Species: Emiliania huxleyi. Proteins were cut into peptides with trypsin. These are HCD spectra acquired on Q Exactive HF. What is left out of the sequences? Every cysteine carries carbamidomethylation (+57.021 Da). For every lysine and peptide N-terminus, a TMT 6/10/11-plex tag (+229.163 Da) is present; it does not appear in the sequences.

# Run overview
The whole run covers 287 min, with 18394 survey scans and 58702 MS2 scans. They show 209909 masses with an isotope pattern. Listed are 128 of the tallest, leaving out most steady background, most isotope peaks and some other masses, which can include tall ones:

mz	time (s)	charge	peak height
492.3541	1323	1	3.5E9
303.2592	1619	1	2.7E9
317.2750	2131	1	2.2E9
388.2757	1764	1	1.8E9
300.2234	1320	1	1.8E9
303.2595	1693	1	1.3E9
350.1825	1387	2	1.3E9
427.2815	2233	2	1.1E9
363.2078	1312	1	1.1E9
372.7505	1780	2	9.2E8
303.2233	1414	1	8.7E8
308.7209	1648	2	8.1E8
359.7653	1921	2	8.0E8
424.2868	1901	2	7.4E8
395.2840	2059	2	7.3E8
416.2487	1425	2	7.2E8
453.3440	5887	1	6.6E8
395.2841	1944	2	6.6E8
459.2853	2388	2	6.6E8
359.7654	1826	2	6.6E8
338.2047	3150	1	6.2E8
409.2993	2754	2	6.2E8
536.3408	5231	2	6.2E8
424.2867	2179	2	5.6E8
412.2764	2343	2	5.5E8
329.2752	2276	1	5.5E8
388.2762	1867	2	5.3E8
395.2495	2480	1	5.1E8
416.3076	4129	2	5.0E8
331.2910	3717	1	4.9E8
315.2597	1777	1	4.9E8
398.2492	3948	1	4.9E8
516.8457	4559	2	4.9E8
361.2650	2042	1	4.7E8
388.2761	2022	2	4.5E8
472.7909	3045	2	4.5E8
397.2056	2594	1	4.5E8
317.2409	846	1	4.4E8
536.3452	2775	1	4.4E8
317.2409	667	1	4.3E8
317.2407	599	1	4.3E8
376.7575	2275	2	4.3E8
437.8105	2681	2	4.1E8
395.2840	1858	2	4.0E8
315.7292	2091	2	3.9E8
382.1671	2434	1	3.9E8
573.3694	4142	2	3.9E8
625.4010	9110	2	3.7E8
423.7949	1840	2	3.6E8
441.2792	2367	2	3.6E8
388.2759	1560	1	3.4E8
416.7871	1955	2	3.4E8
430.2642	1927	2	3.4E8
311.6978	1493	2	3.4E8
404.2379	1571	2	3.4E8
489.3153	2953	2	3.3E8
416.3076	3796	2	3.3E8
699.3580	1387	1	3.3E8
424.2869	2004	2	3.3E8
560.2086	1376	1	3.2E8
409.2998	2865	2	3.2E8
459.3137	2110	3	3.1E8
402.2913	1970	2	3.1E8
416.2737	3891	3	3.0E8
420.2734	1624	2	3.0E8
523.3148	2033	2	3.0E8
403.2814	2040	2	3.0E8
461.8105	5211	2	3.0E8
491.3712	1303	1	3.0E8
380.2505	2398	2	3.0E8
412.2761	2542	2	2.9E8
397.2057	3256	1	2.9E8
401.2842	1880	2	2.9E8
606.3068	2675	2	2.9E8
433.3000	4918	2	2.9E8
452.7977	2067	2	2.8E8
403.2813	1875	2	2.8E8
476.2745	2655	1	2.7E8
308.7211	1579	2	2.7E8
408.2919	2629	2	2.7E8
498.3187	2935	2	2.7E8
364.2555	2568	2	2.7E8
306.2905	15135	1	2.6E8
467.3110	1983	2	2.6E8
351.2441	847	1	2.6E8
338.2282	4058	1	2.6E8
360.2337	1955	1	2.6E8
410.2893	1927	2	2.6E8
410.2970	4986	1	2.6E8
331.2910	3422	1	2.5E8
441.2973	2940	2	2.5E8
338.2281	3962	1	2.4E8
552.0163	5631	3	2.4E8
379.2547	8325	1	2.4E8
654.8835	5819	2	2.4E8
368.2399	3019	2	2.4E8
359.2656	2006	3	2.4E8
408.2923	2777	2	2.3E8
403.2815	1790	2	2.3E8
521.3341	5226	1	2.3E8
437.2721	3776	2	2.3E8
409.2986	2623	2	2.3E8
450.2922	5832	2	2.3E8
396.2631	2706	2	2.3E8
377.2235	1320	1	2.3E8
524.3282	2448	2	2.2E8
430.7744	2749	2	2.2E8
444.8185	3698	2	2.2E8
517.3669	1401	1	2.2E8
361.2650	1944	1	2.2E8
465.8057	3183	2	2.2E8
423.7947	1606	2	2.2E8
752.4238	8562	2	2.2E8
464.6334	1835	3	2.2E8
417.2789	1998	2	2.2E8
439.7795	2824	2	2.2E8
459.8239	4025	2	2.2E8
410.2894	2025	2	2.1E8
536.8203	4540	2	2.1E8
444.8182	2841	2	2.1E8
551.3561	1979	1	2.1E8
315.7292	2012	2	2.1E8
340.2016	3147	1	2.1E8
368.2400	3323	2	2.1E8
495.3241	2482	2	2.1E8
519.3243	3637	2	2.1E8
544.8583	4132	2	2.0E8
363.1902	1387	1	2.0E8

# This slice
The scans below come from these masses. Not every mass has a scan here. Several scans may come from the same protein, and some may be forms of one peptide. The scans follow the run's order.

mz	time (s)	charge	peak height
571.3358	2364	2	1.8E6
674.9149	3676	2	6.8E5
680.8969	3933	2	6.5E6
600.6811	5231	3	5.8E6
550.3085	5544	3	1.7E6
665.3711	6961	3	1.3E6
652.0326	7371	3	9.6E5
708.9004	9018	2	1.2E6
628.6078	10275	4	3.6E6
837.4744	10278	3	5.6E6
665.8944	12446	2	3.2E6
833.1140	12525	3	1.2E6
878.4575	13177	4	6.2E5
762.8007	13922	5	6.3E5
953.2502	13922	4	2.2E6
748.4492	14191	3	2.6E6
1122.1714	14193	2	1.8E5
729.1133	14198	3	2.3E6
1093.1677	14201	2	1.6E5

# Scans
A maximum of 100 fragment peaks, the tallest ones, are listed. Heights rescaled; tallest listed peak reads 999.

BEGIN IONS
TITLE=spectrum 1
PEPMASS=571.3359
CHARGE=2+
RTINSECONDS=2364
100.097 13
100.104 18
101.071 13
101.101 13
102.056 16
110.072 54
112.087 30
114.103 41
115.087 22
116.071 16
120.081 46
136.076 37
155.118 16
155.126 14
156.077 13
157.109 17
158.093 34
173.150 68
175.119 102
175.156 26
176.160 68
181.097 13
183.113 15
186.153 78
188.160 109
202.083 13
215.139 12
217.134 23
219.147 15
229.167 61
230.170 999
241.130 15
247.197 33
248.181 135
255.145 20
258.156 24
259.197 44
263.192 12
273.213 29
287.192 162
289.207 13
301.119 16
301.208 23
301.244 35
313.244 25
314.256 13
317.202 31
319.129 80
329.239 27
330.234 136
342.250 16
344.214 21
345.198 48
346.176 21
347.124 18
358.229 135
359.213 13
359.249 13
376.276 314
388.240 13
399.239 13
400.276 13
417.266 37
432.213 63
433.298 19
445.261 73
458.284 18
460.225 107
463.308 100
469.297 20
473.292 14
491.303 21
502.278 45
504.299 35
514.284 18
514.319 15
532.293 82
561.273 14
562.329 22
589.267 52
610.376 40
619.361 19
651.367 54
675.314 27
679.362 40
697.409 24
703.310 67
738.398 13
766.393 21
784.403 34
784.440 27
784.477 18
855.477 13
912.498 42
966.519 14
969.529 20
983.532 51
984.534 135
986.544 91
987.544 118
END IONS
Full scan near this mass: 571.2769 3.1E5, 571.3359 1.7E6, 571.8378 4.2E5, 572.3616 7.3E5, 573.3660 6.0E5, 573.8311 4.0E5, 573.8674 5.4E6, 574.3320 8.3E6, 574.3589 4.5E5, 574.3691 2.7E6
Leading candidate: GASSFSK (99%)
Fragment matches: 120.08 immonium F | 230.17 cleaved tag | 259.20 a1 | 287.19 b1 | 330.23 a2 | 358.23 b2 | 359.25 y1-NH3 | 376.28 y1 | 417.27 a3 | 445.26 b3 | 463.31 y2 | 504.30 a4 | 514.28 b4-H2O | 532.29 b4 | 562.33 prec-H2O^2 | 610.38 y3 | 651.37 a5 | 679.36 b5 | 697.41 y4 | 738.40 a6 | 766.39 b6 | 784.44 y5 | 855.48 y6

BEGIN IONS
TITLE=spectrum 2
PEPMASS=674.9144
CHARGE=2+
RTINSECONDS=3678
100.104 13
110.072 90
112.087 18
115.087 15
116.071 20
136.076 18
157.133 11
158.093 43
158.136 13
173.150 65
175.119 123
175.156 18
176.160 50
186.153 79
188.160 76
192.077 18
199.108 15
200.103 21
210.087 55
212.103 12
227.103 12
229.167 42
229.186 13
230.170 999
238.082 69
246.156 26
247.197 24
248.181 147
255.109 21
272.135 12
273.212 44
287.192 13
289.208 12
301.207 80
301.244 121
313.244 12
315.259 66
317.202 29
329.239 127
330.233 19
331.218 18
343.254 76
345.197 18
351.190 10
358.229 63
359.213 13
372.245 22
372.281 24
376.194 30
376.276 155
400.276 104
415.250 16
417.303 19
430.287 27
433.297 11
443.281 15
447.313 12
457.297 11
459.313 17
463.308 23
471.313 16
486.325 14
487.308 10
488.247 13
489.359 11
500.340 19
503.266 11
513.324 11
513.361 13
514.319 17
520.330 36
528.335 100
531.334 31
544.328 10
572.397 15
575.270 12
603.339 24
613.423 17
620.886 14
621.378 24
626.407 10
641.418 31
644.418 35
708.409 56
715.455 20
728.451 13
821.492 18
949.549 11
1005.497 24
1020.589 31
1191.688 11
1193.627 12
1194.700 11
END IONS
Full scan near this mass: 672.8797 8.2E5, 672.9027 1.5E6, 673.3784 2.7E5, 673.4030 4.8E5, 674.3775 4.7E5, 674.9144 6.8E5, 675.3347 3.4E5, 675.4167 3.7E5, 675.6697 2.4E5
Leading candidate: VAQISTGSK (99%)
Fragment matches: 230.17 cleaved tag | 301.24 a1 | 329.24 b1 | 372.28 a2 | 376.28 y1 | 400.28 b2 | 463.31 y2 | 500.34 a3 | 520.33 y3 | 528.34 b3 | 613.42 a4 | 621.38 y4 | 641.42 b4 | 708.41 y5 | 728.45 b5 | 821.49 y6 | 949.55 y7 | 1020.59 y8

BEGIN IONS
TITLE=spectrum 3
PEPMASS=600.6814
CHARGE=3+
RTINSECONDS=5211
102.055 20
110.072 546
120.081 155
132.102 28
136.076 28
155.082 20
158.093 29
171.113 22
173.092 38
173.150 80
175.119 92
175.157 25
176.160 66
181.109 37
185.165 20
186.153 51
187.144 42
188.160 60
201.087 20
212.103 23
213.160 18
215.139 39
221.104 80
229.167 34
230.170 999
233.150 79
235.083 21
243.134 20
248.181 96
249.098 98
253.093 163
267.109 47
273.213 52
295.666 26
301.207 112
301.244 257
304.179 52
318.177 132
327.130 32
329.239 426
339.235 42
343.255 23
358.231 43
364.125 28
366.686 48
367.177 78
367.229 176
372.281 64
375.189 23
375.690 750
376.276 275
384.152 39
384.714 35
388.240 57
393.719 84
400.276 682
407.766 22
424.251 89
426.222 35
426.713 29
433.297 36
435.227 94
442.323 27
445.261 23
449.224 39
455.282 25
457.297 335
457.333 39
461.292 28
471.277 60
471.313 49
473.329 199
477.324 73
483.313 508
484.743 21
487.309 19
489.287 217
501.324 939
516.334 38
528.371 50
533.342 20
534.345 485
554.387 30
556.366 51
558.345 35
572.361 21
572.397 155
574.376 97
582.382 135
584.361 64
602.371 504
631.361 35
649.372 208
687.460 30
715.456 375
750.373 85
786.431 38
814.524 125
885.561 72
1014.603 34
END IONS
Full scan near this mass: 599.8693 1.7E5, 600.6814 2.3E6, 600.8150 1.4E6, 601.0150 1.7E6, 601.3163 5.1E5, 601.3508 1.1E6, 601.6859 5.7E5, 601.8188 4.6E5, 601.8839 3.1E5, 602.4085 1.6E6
Leading candidate: ASTLLVAEHDGTK (99%)
Fragment matches: 102.06 immonium E | 110.07 immonium H | 230.17 cleaved tag | 273.21 a1 | 301.21 b1 | 376.28 y1 | 384.71 y5-H2O^2 | 388.24 b2 | 393.72 y5^2 | 461.29 a3 | 471.28 b3-H2O | 477.32 y2 | 489.29 b3 | 516.33 y3-H2O | 534.35 y3 | 574.38 a4 | 584.36 b4-H2O | 602.37 b4 | 631.36 y4-H2O | 649.37 y4 | 687.46 a5 | 715.46 b5 | 786.43 y5 | 814.52 b6 | 885.56 b7 | 1014.60 b8

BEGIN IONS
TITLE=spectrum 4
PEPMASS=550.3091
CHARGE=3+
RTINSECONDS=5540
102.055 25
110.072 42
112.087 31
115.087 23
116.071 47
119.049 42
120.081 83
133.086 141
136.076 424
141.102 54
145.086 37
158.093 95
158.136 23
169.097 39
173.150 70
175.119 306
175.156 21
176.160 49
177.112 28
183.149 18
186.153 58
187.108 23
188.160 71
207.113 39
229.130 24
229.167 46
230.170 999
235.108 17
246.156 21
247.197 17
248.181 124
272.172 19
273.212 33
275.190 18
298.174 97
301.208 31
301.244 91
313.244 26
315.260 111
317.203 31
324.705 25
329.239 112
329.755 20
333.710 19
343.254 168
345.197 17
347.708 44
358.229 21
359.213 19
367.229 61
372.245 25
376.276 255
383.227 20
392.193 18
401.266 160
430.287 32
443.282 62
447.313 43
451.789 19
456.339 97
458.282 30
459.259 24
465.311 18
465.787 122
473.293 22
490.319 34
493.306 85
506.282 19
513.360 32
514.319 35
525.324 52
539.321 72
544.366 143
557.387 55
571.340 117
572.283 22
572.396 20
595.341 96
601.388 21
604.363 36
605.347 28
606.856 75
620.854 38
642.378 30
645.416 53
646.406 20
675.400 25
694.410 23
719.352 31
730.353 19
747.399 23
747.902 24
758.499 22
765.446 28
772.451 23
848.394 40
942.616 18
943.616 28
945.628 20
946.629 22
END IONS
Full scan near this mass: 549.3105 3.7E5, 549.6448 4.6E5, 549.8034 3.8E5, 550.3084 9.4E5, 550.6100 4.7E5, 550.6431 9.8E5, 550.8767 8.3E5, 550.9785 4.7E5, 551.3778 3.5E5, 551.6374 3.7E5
Leading candidate: VKDEFYYAR (99%)
Fragment matches: 102.06 immonium E | 112.09 immonium R-NH3 | 120.08 immonium F | 136.08 immonium Y | 158.09 y1-NH3 | 175.12 y1 | 229.13 y2-NH3 | 230.17 cleaved tag | 246.16 y2 | 301.24 a1 | 329.24 b1 | 392.19 y3-NH3 | 401.27 b3^2 | 465.79 b4^2 | 539.32 b5^2 | 572.28 y4 | 620.85 b6^2 | 719.35 y5 | 848.39 y6
Further peaks fit a co-eluting peptide: HIDVAIPANNK (3+), giving 376.28 y1 | 490.32 y2 | 595.34 b3 | 604.36 y3 | 675.40 y4 | 694.41 b4 | 765.45 b5 | 772.45 y5

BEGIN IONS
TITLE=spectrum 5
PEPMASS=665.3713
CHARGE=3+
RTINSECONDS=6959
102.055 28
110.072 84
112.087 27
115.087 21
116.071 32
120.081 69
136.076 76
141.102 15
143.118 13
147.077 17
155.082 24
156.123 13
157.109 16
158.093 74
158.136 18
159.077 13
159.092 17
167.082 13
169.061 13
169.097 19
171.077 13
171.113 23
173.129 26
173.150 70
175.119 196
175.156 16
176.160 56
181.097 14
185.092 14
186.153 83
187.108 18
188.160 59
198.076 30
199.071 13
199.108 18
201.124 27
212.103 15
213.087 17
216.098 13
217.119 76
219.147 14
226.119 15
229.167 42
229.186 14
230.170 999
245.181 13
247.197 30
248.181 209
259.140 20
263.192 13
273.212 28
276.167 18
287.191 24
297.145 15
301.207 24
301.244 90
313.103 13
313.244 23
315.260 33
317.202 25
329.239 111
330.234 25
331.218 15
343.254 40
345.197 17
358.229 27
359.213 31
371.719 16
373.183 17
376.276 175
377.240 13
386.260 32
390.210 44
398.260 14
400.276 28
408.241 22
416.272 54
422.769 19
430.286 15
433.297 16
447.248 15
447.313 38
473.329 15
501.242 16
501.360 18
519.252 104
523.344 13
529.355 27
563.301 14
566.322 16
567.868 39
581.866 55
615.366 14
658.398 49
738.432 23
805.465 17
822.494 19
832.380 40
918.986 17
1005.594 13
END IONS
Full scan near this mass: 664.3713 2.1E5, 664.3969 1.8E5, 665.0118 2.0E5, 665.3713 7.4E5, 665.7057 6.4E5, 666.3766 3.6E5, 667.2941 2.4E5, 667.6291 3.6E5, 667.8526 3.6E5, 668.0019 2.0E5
Leading candidate: VSLEFKPTDENTR (99%)
Fragment matches: 102.06 immonium E | 112.09 immonium R-NH3 | 120.08 immonium F | 157.11 y1-H2O | 158.09 y1-NH3 | 175.12 y1 | 230.17 cleaved tag | 259.14 y2-NH3 | 276.17 y2 | 301.24 a1 | 329.24 b1 | 373.18 y3-NH3 | 390.21 y3 | 398.26 b2-H2O | 416.27 b2 | 501.24 y4-H2O | 501.36 a3 | 519.25 y4 | 529.36 b3 | 581.87 b6^2 | 658.40 b4 | 738.43 b9^2 | 805.47 b5 | 832.38 y7

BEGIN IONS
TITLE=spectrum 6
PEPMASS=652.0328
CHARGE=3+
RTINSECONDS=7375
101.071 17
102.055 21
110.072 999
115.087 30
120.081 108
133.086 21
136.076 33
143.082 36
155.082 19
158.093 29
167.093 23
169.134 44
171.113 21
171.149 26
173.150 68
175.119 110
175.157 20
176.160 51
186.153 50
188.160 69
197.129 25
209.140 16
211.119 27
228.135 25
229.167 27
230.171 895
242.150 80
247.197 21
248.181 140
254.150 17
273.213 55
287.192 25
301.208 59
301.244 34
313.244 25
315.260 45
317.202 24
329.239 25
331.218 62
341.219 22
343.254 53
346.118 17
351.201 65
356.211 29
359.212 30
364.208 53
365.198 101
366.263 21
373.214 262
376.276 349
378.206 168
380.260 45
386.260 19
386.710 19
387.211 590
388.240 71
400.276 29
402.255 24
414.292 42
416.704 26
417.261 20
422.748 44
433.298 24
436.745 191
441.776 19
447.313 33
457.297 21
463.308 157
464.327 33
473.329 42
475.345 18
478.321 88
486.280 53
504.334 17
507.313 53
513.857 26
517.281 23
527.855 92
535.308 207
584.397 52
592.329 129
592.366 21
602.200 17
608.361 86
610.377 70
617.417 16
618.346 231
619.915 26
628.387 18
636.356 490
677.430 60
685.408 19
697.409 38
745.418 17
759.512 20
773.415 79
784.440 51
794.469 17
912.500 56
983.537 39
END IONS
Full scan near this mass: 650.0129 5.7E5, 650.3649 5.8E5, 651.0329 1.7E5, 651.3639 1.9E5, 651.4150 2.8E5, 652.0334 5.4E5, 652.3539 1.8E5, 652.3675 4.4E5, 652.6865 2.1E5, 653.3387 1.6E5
Relative to scan 1, this peptide measures about 812.42 Da heavier. Shared peaks include scan 1's y1, y2, y3, y4 and y5.
Leading candidate: TGFTHVVAGASSFSK (99%)
Fragment matches: 110.07 immonium H | 120.08 immonium F | 171.11 internal VA | 228.14 internal VAG | 230.17 cleaved tag | 331.22 b1 | 376.28 y1 | 378.21 b5-H2O^2 | 387.21 b5^2 | 388.24 b2 | 436.75 b6^2 | 463.31 y2 | 486.28 b7^2 | 507.31 a3 | 535.31 b3 | 592.37 y3-H2O | 608.36 a4 | 610.38 y3 | 618.35 b4-H2O | 636.36 b4 | 697.41 y4 | 745.42 a5 | 773.42 b5 | 784.44 y5 | 912.50 y7 | 983.54 y8

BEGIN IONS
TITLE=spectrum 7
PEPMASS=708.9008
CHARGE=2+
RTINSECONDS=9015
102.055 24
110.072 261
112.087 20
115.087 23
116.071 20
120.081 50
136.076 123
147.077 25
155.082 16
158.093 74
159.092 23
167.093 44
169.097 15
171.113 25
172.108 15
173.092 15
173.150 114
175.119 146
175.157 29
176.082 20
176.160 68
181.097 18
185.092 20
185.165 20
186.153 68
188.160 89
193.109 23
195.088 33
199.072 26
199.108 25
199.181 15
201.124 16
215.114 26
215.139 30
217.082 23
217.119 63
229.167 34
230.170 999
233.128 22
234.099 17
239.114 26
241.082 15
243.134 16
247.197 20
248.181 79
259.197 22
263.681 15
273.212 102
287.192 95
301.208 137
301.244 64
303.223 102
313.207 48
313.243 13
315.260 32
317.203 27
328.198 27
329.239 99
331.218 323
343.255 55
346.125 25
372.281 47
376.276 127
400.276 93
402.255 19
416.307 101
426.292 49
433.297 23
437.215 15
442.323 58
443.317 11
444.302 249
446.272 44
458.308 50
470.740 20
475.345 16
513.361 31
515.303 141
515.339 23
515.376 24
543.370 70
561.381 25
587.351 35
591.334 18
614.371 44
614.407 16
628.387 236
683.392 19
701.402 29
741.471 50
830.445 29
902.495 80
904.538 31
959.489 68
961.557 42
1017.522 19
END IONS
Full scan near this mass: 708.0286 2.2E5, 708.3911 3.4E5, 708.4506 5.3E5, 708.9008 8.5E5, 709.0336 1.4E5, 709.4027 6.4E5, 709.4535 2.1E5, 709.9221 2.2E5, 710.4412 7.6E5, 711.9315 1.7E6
Leading candidate: AVDVSEELLGR (99%)
Fragment matches: 102.06 immonium E | 112.09 immonium R-NH3 | 158.09 y1-NH3 | 175.12 y1 | 215.11 y2-NH3 | 230.17 cleaved tag | 273.21 a1 | 301.21 b1 | 328.20 y3-NH3 | 372.28 a2 | 400.28 b2 | 458.31 y4 | 515.30 b3 | 587.35 y5 | 614.37 b4 | 683.39 b5-H2O | 701.40 b5 | 830.45 b6 | 902.50 y8 | 959.49 b7 | 1017.52 y9

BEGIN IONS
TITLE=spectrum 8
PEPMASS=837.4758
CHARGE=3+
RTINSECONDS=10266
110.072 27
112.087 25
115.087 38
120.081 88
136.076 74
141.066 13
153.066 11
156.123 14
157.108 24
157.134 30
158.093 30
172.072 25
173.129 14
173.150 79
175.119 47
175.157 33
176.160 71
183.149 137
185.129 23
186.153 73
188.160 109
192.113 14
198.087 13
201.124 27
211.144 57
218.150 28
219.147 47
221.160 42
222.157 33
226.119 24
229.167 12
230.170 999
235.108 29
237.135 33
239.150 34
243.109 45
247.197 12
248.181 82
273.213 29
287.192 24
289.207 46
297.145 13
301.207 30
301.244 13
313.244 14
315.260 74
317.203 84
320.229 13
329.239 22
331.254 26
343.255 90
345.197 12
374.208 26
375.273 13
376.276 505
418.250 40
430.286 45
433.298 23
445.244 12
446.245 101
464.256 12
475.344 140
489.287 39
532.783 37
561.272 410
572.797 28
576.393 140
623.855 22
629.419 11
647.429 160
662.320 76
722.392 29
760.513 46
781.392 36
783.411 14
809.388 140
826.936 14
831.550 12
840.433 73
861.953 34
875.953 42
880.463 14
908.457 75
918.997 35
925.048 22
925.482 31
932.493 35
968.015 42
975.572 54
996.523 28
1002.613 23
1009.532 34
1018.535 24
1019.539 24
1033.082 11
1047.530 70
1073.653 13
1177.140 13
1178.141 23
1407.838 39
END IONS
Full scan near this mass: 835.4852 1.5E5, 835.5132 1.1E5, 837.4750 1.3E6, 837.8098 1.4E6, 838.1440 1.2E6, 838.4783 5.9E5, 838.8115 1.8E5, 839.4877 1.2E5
Leading candidate: SEDTFVRPIYAGNALATVK (65%) or SEDTFVRPIYAGNAIATVK (30%)
Mass alone cannot separate the I and L versions.
Fragment matches under the best match: 112.09 immonium R-NH3 | 120.08 immonium F | 136.08 immonium Y | 157.13 internal AL-CO | 172.07 internal GN | 173.13 internal TV-CO | 183.15 internal PI-CO | 185.13 internal AL | 201.12 internal TV | 211.14 internal PI | 230.17 cleaved tag | 235.11 internal YA | 243.11 internal AGN | 289.21 a1 | 317.20 b1 | 374.21 internal PIY | 376.28 y1 | 418.25 a2 | 445.24 internal PIYA | 446.25 b2 | 475.34 y2 | 532.78 b7^2 | 561.27 b3 | 572.80 b8-NH3^2 | 576.39 y3 | 629.42 y4-H2O | 647.43 y4 | 662.32 b4 | 760.51 y5 | 781.39 a5 | 783.41 b12^2 | 809.39 b5 | 831.55 y6 | 840.43 b13^2 | 875.95 b14^2 | 880.46 a6 | 908.46 b6 | 925.05 y15^2 | 932.49 b15^2 | 968.02 b16^2 | 975.57 y16^2 | 1002.61 y8 | 1009.53 b17-H2O^2 | 1018.54 b17^2 | 1033.08 y17^2 | 1047.53 b7-NH3 | 1073.65 y9

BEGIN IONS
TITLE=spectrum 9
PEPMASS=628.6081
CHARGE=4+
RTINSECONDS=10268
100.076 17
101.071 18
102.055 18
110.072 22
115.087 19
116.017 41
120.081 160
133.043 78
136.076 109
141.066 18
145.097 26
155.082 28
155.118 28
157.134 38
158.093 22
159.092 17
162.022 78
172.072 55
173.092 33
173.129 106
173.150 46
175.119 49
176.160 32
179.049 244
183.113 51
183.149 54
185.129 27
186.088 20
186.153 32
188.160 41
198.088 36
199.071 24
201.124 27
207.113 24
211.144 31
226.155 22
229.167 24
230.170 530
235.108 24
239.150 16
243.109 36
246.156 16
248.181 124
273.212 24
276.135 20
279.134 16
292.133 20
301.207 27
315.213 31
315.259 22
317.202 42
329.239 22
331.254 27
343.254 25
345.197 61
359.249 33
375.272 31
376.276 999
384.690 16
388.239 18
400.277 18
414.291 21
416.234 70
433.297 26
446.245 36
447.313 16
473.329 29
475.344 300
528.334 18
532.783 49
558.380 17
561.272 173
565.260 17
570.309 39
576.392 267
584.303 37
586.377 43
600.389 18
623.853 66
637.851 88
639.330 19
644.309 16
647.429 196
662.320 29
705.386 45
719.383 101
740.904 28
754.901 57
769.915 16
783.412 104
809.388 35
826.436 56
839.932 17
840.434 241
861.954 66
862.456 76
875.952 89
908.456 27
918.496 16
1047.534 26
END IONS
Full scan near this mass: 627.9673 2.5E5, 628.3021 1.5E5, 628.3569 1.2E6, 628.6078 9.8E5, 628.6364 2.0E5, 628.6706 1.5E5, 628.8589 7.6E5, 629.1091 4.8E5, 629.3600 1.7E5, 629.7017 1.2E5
Leading candidate: SEDTFVRPIYAGNALATVK at M+1 (95%) or SEDTFVRPIYAGNAIATVK at M+1 (5%)
Mass alone cannot separate the I and L versions.
Fragment matches under the best match: 102.06 immonium E | 120.08 immonium F | 136.08 immonium Y | 145.10 internal AT-CO | 155.08 internal AT-H2O | 157.13 internal AL-CO | 158.09 internal NA-CO | 172.07 internal GN | 173.09 internal AT | 173.13 internal TV-CO | 183.11 internal TV-H2O | 183.15 internal PI-CO | 185.13 internal AL | 186.09 internal NA | 201.12 internal TV | 207.11 internal YA-CO | 211.14 internal PI | 230.17 cleaved tag | 235.11 internal YA | 243.11 internal AGN | 315.21 y4-H2O^2 | 317.20 b1 | 359.25 y1-NH3 | 376.28 y1 | 446.25 b2 | 475.34 y2 | 532.78 b7^2 | 558.38 y3-H2O | 561.27 b3 | 576.39 y3 | 623.85 prec-H2O^4 | 637.85 b9^2 | 644.31 b4-H2O | 647.43 y4 | 662.32 b4 | 719.38 b10^2 | 754.90 b11^2 | 783.41 b12^2 | 809.39 b5 | 840.43 b13^2 | 875.95 b14^2 | 908.46 b6 | 1047.53 b7-NH3

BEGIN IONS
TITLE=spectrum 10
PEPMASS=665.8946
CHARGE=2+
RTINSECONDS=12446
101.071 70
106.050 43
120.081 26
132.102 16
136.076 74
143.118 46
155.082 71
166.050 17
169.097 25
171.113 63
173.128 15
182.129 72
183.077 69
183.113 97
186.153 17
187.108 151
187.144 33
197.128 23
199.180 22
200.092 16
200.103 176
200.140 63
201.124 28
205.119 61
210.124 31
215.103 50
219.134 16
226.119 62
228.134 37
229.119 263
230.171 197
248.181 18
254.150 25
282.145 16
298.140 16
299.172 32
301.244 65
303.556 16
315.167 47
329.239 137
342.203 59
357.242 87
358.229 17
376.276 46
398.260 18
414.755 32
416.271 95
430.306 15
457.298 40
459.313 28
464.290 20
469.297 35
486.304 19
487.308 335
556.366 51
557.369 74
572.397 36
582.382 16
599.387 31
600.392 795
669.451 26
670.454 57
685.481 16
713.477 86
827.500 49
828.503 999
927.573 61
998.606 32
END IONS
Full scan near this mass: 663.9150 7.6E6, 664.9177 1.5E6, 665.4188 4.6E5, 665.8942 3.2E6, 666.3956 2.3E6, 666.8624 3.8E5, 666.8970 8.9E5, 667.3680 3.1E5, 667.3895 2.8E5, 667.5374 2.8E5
Leading candidate: VSALLDVAQVS (99%)
Fragment matches: 101.07 immonium Q | 106.05 y1 | 143.12 internal VA-CO | 171.11 internal VA | 187.11 y2-H2O | 200.10 internal AQ | 200.14 internal QV-CO | 201.12 internal LD-CO | 205.12 y2 | 215.10 internal DV | 228.13 internal QV | 229.12 internal LD | 230.17 cleaved tag | 299.17 internal VAQ | 301.24 a1 | 315.17 y3-H2O | 329.24 b1 | 342.20 internal LLD | 398.26 b2-H2O | 416.27 b2 | 459.31 a3 | 469.30 b3-H2O | 487.31 b3 | 572.40 a4 | 582.38 b4-H2O | 600.39 b4 | 685.48 a5 | 713.48 b5 | 828.50 b6 | 927.57 b7 | 998.61 b8

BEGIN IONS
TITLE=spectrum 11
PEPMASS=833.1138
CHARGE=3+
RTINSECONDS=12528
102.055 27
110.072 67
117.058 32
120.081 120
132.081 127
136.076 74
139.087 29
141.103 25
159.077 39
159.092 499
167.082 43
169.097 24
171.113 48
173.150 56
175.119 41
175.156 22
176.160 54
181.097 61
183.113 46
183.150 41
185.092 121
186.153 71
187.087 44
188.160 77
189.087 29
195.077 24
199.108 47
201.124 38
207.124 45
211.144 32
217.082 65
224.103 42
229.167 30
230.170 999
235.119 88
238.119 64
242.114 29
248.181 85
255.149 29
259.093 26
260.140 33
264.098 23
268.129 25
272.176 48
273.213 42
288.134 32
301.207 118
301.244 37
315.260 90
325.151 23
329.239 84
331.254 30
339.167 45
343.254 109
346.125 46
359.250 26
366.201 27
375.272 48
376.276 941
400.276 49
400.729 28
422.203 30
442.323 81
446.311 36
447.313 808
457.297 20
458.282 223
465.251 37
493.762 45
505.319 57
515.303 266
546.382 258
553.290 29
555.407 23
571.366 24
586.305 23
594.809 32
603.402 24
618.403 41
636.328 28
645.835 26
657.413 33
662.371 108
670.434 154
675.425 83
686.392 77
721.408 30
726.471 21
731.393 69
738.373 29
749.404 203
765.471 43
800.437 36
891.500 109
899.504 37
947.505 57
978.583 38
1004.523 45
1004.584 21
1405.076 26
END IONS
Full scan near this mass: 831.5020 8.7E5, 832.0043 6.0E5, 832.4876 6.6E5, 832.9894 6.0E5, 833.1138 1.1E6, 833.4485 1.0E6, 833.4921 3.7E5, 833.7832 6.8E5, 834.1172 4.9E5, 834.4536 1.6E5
Leading candidate: AVDFSPTGTTTWISEEVAK (99%)
Fragment matches: 102.06 immonium E | 120.08 immonium F | 159.08 internal TG | 159.09 immonium W | 167.08 internal SP-H2O | 171.11 internal VA | 181.10 internal PT-H2O | 183.11 internal IS-H2O | 185.09 internal SP | 189.09 internal SE-CO | 199.11 internal PT | 201.12 internal IS | 217.08 internal SE | 230.17 cleaved tag | 259.09 internal EE | 260.14 internal TW-CO | 273.21 a1 | 288.13 internal TW | 301.21 b1 | 346.13 internal SEE | 359.25 y1-NH3 | 376.28 y1 | 400.28 b2 | 447.31 y2 | 515.30 b3 | 546.38 y3 | 657.41 y4-H2O | 662.37 b4 | 675.43 y4 | 721.41 a5 | 731.39 b5-H2O | 749.40 b5 | 891.50 y6 | 947.51 b7 | 1004.52 b8 | 1004.58 y7

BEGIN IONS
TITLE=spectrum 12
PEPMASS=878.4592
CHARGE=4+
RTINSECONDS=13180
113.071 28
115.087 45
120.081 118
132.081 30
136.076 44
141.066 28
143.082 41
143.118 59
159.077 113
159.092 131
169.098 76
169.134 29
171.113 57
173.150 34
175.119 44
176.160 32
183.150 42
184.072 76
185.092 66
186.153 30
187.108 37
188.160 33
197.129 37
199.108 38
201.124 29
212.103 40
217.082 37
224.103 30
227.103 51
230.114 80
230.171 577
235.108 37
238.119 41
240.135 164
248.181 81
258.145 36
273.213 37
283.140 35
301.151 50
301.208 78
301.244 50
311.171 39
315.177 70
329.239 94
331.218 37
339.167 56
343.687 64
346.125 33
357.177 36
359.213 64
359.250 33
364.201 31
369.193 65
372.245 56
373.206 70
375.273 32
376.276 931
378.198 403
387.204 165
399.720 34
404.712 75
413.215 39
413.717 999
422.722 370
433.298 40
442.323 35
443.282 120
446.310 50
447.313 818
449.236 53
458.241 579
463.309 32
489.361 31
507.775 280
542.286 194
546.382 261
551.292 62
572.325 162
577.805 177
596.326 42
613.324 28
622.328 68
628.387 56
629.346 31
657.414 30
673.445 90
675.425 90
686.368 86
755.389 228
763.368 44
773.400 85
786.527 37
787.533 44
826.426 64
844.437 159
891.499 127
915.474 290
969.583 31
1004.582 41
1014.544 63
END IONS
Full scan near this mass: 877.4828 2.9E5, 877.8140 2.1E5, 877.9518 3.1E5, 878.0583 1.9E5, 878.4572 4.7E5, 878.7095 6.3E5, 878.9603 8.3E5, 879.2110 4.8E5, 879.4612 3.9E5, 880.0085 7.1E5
Against scan 11, this peptide measures about 1013.49 Da heavier. The peaks in common include that scan's b1, y1, y2, y3, y4, y6 and y7.
Leading candidate: AAAEGGSAAVSAAAVDFSPTGTTTWISEEVAK (99%)
Fragment matches: 120.08 immonium F | 159.09 immonium W | 212.10 internal SAA-H2O | 230.11 internal SAA | 230.17 cleaved tag | 240.14 internal AVS-H2O | 258.15 internal AVS | 273.21 a1 | 301.15 internal SAAA | 301.21 b1 | 346.13 internal SEE | 357.18 internal AAVD | 359.25 y1-NH3 | 369.19 internal WIS-H2O | 372.25 b2 | 376.28 y1 | 387.20 internal WIS | 443.28 b3 | 447.31 y2 | 546.38 y3 | 572.33 b4 | 629.35 b5 | 657.41 y4-H2O | 675.43 y4 | 686.37 b6 | 755.39 b7-H2O | 773.40 b7 | 844.44 b8 | 891.50 y6 | 915.47 b9 | 1004.58 y7 | 1014.54 b10

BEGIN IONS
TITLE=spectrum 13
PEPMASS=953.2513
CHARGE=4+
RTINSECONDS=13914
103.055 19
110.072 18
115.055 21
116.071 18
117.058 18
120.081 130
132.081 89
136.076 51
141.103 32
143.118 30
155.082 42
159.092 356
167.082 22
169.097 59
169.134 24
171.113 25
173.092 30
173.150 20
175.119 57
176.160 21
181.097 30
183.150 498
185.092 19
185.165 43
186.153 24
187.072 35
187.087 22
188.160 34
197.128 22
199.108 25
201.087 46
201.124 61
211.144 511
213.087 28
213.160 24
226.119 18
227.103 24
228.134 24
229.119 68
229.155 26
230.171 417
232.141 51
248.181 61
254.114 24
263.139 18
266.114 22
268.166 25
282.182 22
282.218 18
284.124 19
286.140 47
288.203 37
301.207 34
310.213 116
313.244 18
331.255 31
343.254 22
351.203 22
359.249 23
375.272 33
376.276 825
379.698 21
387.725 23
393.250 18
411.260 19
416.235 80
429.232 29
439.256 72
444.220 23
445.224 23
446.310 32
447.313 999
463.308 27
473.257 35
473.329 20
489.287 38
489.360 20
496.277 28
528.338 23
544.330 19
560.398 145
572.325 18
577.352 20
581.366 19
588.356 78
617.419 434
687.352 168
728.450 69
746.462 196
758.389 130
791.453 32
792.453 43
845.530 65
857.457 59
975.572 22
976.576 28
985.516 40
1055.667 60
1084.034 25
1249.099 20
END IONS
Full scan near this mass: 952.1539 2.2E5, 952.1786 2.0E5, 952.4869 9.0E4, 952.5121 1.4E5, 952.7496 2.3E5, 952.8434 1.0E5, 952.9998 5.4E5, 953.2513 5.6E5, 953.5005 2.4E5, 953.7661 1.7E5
Leading candidate: ADGVDAVQFVDNDALNHGVAEEWAPLVEGIAK at M+2 (98%)
Fragment matches: 110.07 immonium H | 120.08 immonium F | 141.10 internal AP-CO | 143.12 internal AV-CO | 159.09 immonium W | 169.10 internal AP | 171.11 internal AV | 173.09 internal AE-CO | 183.15 internal PL-CO | 185.17 internal LV-CO | 187.07 internal DA | 201.09 internal AE | 201.12 internal VE-CO | 211.14 internal PL | 213.16 internal LV | 228.13 internal VQ | 229.12 internal VE | 230.17 cleaved tag | 282.18 internal APL | 286.14 internal VDA | 301.21 b1 | 310.21 internal PLV | 359.25 y1-NH3 | 376.28 y1 | 416.24 b2 | 439.26 internal PLVE | 447.31 y2 | 473.26 b3 | 496.28 internal PLVEG | 528.34 y8^2 | 544.33 a4 | 560.40 y3 | 572.33 b4 | 617.42 y4 | 687.35 b5 | 728.45 y5-H2O | 746.46 y5 | 758.39 b6 | 845.53 y6 | 857.46 b7 | 985.52 b8 | 1055.67 y8 | 1084.03 b19^2

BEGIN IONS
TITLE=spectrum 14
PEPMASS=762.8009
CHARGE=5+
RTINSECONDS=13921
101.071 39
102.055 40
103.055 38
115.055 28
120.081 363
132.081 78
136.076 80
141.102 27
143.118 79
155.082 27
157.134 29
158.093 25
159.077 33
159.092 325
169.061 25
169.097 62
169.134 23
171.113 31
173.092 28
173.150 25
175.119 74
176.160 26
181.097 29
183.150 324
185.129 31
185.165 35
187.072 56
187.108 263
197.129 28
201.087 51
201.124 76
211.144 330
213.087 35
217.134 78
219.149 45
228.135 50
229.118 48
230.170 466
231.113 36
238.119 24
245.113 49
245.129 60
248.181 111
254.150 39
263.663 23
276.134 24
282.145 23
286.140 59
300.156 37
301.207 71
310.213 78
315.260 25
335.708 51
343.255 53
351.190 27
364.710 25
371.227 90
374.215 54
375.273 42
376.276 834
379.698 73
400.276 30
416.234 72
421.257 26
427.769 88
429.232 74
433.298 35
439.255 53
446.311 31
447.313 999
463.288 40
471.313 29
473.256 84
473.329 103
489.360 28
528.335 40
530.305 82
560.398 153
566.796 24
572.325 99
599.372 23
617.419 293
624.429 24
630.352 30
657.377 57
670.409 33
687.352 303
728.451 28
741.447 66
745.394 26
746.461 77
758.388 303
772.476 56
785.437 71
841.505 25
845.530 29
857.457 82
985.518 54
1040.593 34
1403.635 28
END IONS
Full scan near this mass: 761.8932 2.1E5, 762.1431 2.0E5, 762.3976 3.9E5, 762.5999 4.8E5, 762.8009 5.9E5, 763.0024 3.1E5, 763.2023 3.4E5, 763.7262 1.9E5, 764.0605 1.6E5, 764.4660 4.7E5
Leading candidate: ADGVDAVQFVDNDALNHGVAEEWAPLVEGIAK at M+2 (90%)
Fragment matches: 101.07 immonium Q | 102.06 immonium E | 120.08 immonium F | 141.10 internal AP-CO | 143.12 internal AV-CO | 157.13 internal AL-CO | 159.08 internal DA-CO | 159.09 immonium W | 169.10 internal AP | 171.11 internal AV | 173.09 internal AE-CO | 183.15 internal PL-CO | 185.13 internal AL | 187.07 internal DA | 201.09 internal AE | 201.12 internal VE-CO | 211.14 internal PL | 228.14 internal VQ | 229.12 internal VE | 230.17 cleaved tag | 276.13 internal QF | 286.14 internal VDA | 300.16 internal DAL | 301.21 b1 | 310.21 internal PLV | 376.28 y1 | 416.23 b2 | 439.26 internal PLVE | 447.31 y2 | 473.26 b3 | 528.34 y8^2 | 560.40 y3 | 572.33 b4 | 617.42 y4 | 687.35 b5 | 728.45 y5-H2O | 746.46 y5 | 758.39 b6 | 845.53 y6 | 857.46 b7 | 985.52 b8

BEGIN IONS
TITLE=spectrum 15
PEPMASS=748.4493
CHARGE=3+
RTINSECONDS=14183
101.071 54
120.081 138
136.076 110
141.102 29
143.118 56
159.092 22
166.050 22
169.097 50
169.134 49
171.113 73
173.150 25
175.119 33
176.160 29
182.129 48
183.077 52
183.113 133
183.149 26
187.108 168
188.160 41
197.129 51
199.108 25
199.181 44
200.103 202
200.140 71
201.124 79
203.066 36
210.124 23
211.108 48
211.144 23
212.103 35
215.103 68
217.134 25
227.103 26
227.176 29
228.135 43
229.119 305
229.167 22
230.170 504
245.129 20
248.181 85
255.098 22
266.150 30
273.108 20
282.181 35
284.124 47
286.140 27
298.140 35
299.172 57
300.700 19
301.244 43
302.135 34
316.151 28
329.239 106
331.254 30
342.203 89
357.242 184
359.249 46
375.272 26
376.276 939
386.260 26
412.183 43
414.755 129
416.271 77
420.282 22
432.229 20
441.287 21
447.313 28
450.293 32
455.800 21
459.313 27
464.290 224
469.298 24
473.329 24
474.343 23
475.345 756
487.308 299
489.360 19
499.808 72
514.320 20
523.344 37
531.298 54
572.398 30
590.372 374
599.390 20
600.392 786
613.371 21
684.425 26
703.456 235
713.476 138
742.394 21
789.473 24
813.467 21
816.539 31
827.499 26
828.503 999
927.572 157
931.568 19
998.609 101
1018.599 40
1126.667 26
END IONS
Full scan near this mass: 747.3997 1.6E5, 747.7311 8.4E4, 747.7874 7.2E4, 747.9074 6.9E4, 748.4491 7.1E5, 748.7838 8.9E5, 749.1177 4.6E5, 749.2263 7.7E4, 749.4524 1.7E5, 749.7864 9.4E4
Compared with scan 10, this peptide measures about 912.55 Da heavier. Shared peaks include scan 10's b1, b2, b3, b4, b5, b6, b7 and b8. Shifted by that mass: that scan's y1 to 1018.60 (y7 here).
Leading candidate: VSALLDVAQVSDIIDVK (99%)
Fragment matches: 101.07 immonium Q | 143.12 internal VA-CO | 169.10 internal VS-H2O | 171.11 internal VA | 187.11 internal VS | 199.18 internal LL-CO | 200.10 internal AQ | 200.14 internal QV-CO | 201.12 internal LD-CO | 203.07 internal SD | 215.10 internal DV | 227.18 internal LL | 228.14 internal QV | 229.12 internal LD | 230.17 cleaved tag | 284.12 internal VSD-H2O | 286.14 internal DVA | 298.14 internal SDI-H2O | 299.17 internal VAQ | 301.24 a1 | 302.14 internal VSD | 316.15 internal SDI | 329.24 b1 | 342.20 internal LLD | 359.25 y1-NH3 | 376.28 y1 | 416.27 b2 | 459.31 a3 | 469.30 b3-H2O | 475.35 y2 | 487.31 b3 | 572.40 a4 | 590.37 y3 | 600.39 b4 | 703.46 y4 | 713.48 b5 | 813.47 y13-H2O^2 | 816.54 y5 | 828.50 b6 | 927.57 b7 | 931.57 y6 | 998.61 b8 | 1018.60 y7 | 1126.67 b9

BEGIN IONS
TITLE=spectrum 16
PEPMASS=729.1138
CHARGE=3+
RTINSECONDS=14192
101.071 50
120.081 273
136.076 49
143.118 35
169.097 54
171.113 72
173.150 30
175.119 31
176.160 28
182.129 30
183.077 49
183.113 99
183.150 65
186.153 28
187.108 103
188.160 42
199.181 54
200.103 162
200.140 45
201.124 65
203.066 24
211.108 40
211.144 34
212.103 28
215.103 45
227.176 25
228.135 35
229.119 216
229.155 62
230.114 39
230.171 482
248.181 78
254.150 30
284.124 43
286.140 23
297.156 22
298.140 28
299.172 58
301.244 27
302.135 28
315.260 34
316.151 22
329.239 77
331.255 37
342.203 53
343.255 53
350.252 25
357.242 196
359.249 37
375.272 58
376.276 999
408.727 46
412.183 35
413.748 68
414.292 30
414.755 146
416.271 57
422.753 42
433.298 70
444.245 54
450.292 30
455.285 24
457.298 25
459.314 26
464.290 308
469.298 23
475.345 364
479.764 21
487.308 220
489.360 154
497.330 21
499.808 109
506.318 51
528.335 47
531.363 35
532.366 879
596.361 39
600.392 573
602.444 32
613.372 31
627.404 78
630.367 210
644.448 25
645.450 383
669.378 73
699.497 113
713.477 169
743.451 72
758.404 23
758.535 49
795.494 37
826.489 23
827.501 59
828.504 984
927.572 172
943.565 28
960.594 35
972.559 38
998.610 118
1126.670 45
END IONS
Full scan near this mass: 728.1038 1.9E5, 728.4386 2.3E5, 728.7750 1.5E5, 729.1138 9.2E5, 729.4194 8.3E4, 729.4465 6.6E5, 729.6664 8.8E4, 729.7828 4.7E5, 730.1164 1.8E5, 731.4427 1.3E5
Relative to scan 10, the neutral mass is about 854.54 Da heavier. Recurring here: scan 10's b1, b2, b3, b4, b5, b6, b7 and b8. Moved by the same mass: scan 10's y1 to 960.59 (y7 here).
Leading candidate: VSALLDVAQVSDIIGVK (99%)
Fragment matches: 101.07 immonium Q | 143.12 internal VA-CO | 169.10 internal VS-H2O | 171.11 internal VA | 187.11 internal VS | 199.18 internal LL-CO | 200.10 internal AQ | 200.14 internal QV-CO | 201.12 internal LD-CO | 203.07 internal SD | 215.10 internal DV | 227.18 internal LL | 228.14 internal QV | 229.12 internal LD | 230.17 cleaved tag | 284.12 internal VSD-H2O | 286.14 internal DVA | 298.14 internal SDI-H2O | 299.17 internal VAQ | 301.24 a1 | 302.14 internal VSD | 316.15 internal SDI | 329.24 b1 | 342.20 internal LLD | 359.25 y1-NH3 | 376.28 y1 | 416.27 b2 | 459.31 a3 | 469.30 b3-H2O | 475.35 y2 | 487.31 b3 | 532.37 y3 | 600.39 b4 | 645.45 y4 | 713.48 b5 | 758.54 y5 | 828.50 b6 | 927.57 b7 | 943.57 y7-NH3 | 960.59 y7 | 998.61 b8 | 1126.67 b9

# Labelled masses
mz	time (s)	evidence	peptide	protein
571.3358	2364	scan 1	GASSFSK	Electron transfer flavoprotein subunit alpha (R1DED1)
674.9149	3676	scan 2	VAQISTGSK	Inositol phosphatase domain-containing protein (A0A7S3WNI8)
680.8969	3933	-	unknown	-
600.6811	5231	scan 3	ASTLLVAEHDGTK	Electron transfer flavoprotein subunit alpha (R1DED1)
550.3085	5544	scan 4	VKDEFYYAR	Inositol phosphatase domain-containing protein (A0A7S3WNI8)
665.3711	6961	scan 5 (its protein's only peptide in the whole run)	VSLEFKPTDENTR	Xylose isomerase-like TIM barrel domain-containing protein (R1C7M9) (rests on one peptide)
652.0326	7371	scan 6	TGFTHVVAGASSFSK	Electron transfer flavoprotein subunit alpha (R1DED1)
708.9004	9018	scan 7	AVDVSEELLGR	Inositol phosphatase domain-containing protein (A0A7S3WNI8)
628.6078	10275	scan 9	SEDTFVRPIYAGNALATVK at M+1	Electron transfer flavoprotein subunit alpha (R1DED1)
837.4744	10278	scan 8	SEDTFVRPIYAGNALATVK (I or L uncertain)	Electron transfer flavoprotein subunit alpha (R1DED1)
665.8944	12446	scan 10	VSALLDVAQVS	Electron transfer flavoprotein subunit alpha (R1DED1)
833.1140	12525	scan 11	AVDFSPTGTTTWISEEVAK	a variant or close relative of Electron transfer flavoprotein subunit alpha (R1DED1)
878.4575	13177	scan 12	AAAEGGSAAVSAAAVDFSPTGTTTWISEEVAK	a variant or close relative of Electron transfer flavoprotein subunit alpha (R1DED1)
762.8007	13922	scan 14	ADGVDAVQFVDNDALNHGVAEEWAPLVEGIAK at M+2	Electron transfer flavoprotein subunit alpha (R1DED1)
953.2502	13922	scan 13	ADGVDAVQFVDNDALNHGVAEEWAPLVEGIAK at M+2	Electron transfer flavoprotein subunit alpha (R1DED1)
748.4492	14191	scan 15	VSALLDVAQVSDIIDVK	a variant or close relative of Electron transfer flavoprotein subunit alpha (R1DED1)
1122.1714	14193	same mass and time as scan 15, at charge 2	VSALLDVAQVSDIIDVK	a variant or close relative of Electron transfer flavoprotein subunit alpha (R1DED1)
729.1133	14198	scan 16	VSALLDVAQVSDIIGVK	Electron transfer flavoprotein subunit alpha (R1DED1)
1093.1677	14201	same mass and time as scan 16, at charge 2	VSALLDVAQVSDIIGVK	Electron transfer flavoprotein subunit alpha (R1DED1)

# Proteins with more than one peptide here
- Scans 1, 3, 6, 8, 9, 10, 11, 12, 13, 14, 15 and 16: 10 peptides of Electron transfer flavoprotein subunit alpha (EMIHUDRAFT_441629, R1DED1) or of its close relatives.
- Scans 2, 4 and 7: 3 peptides of Inositol phosphatase domain-containing protein (EHUX00137_LOCUS28549, A0A7S3WNI8). These scans cover residues 206-214, 222-230 and 418-428 of its 534 residues.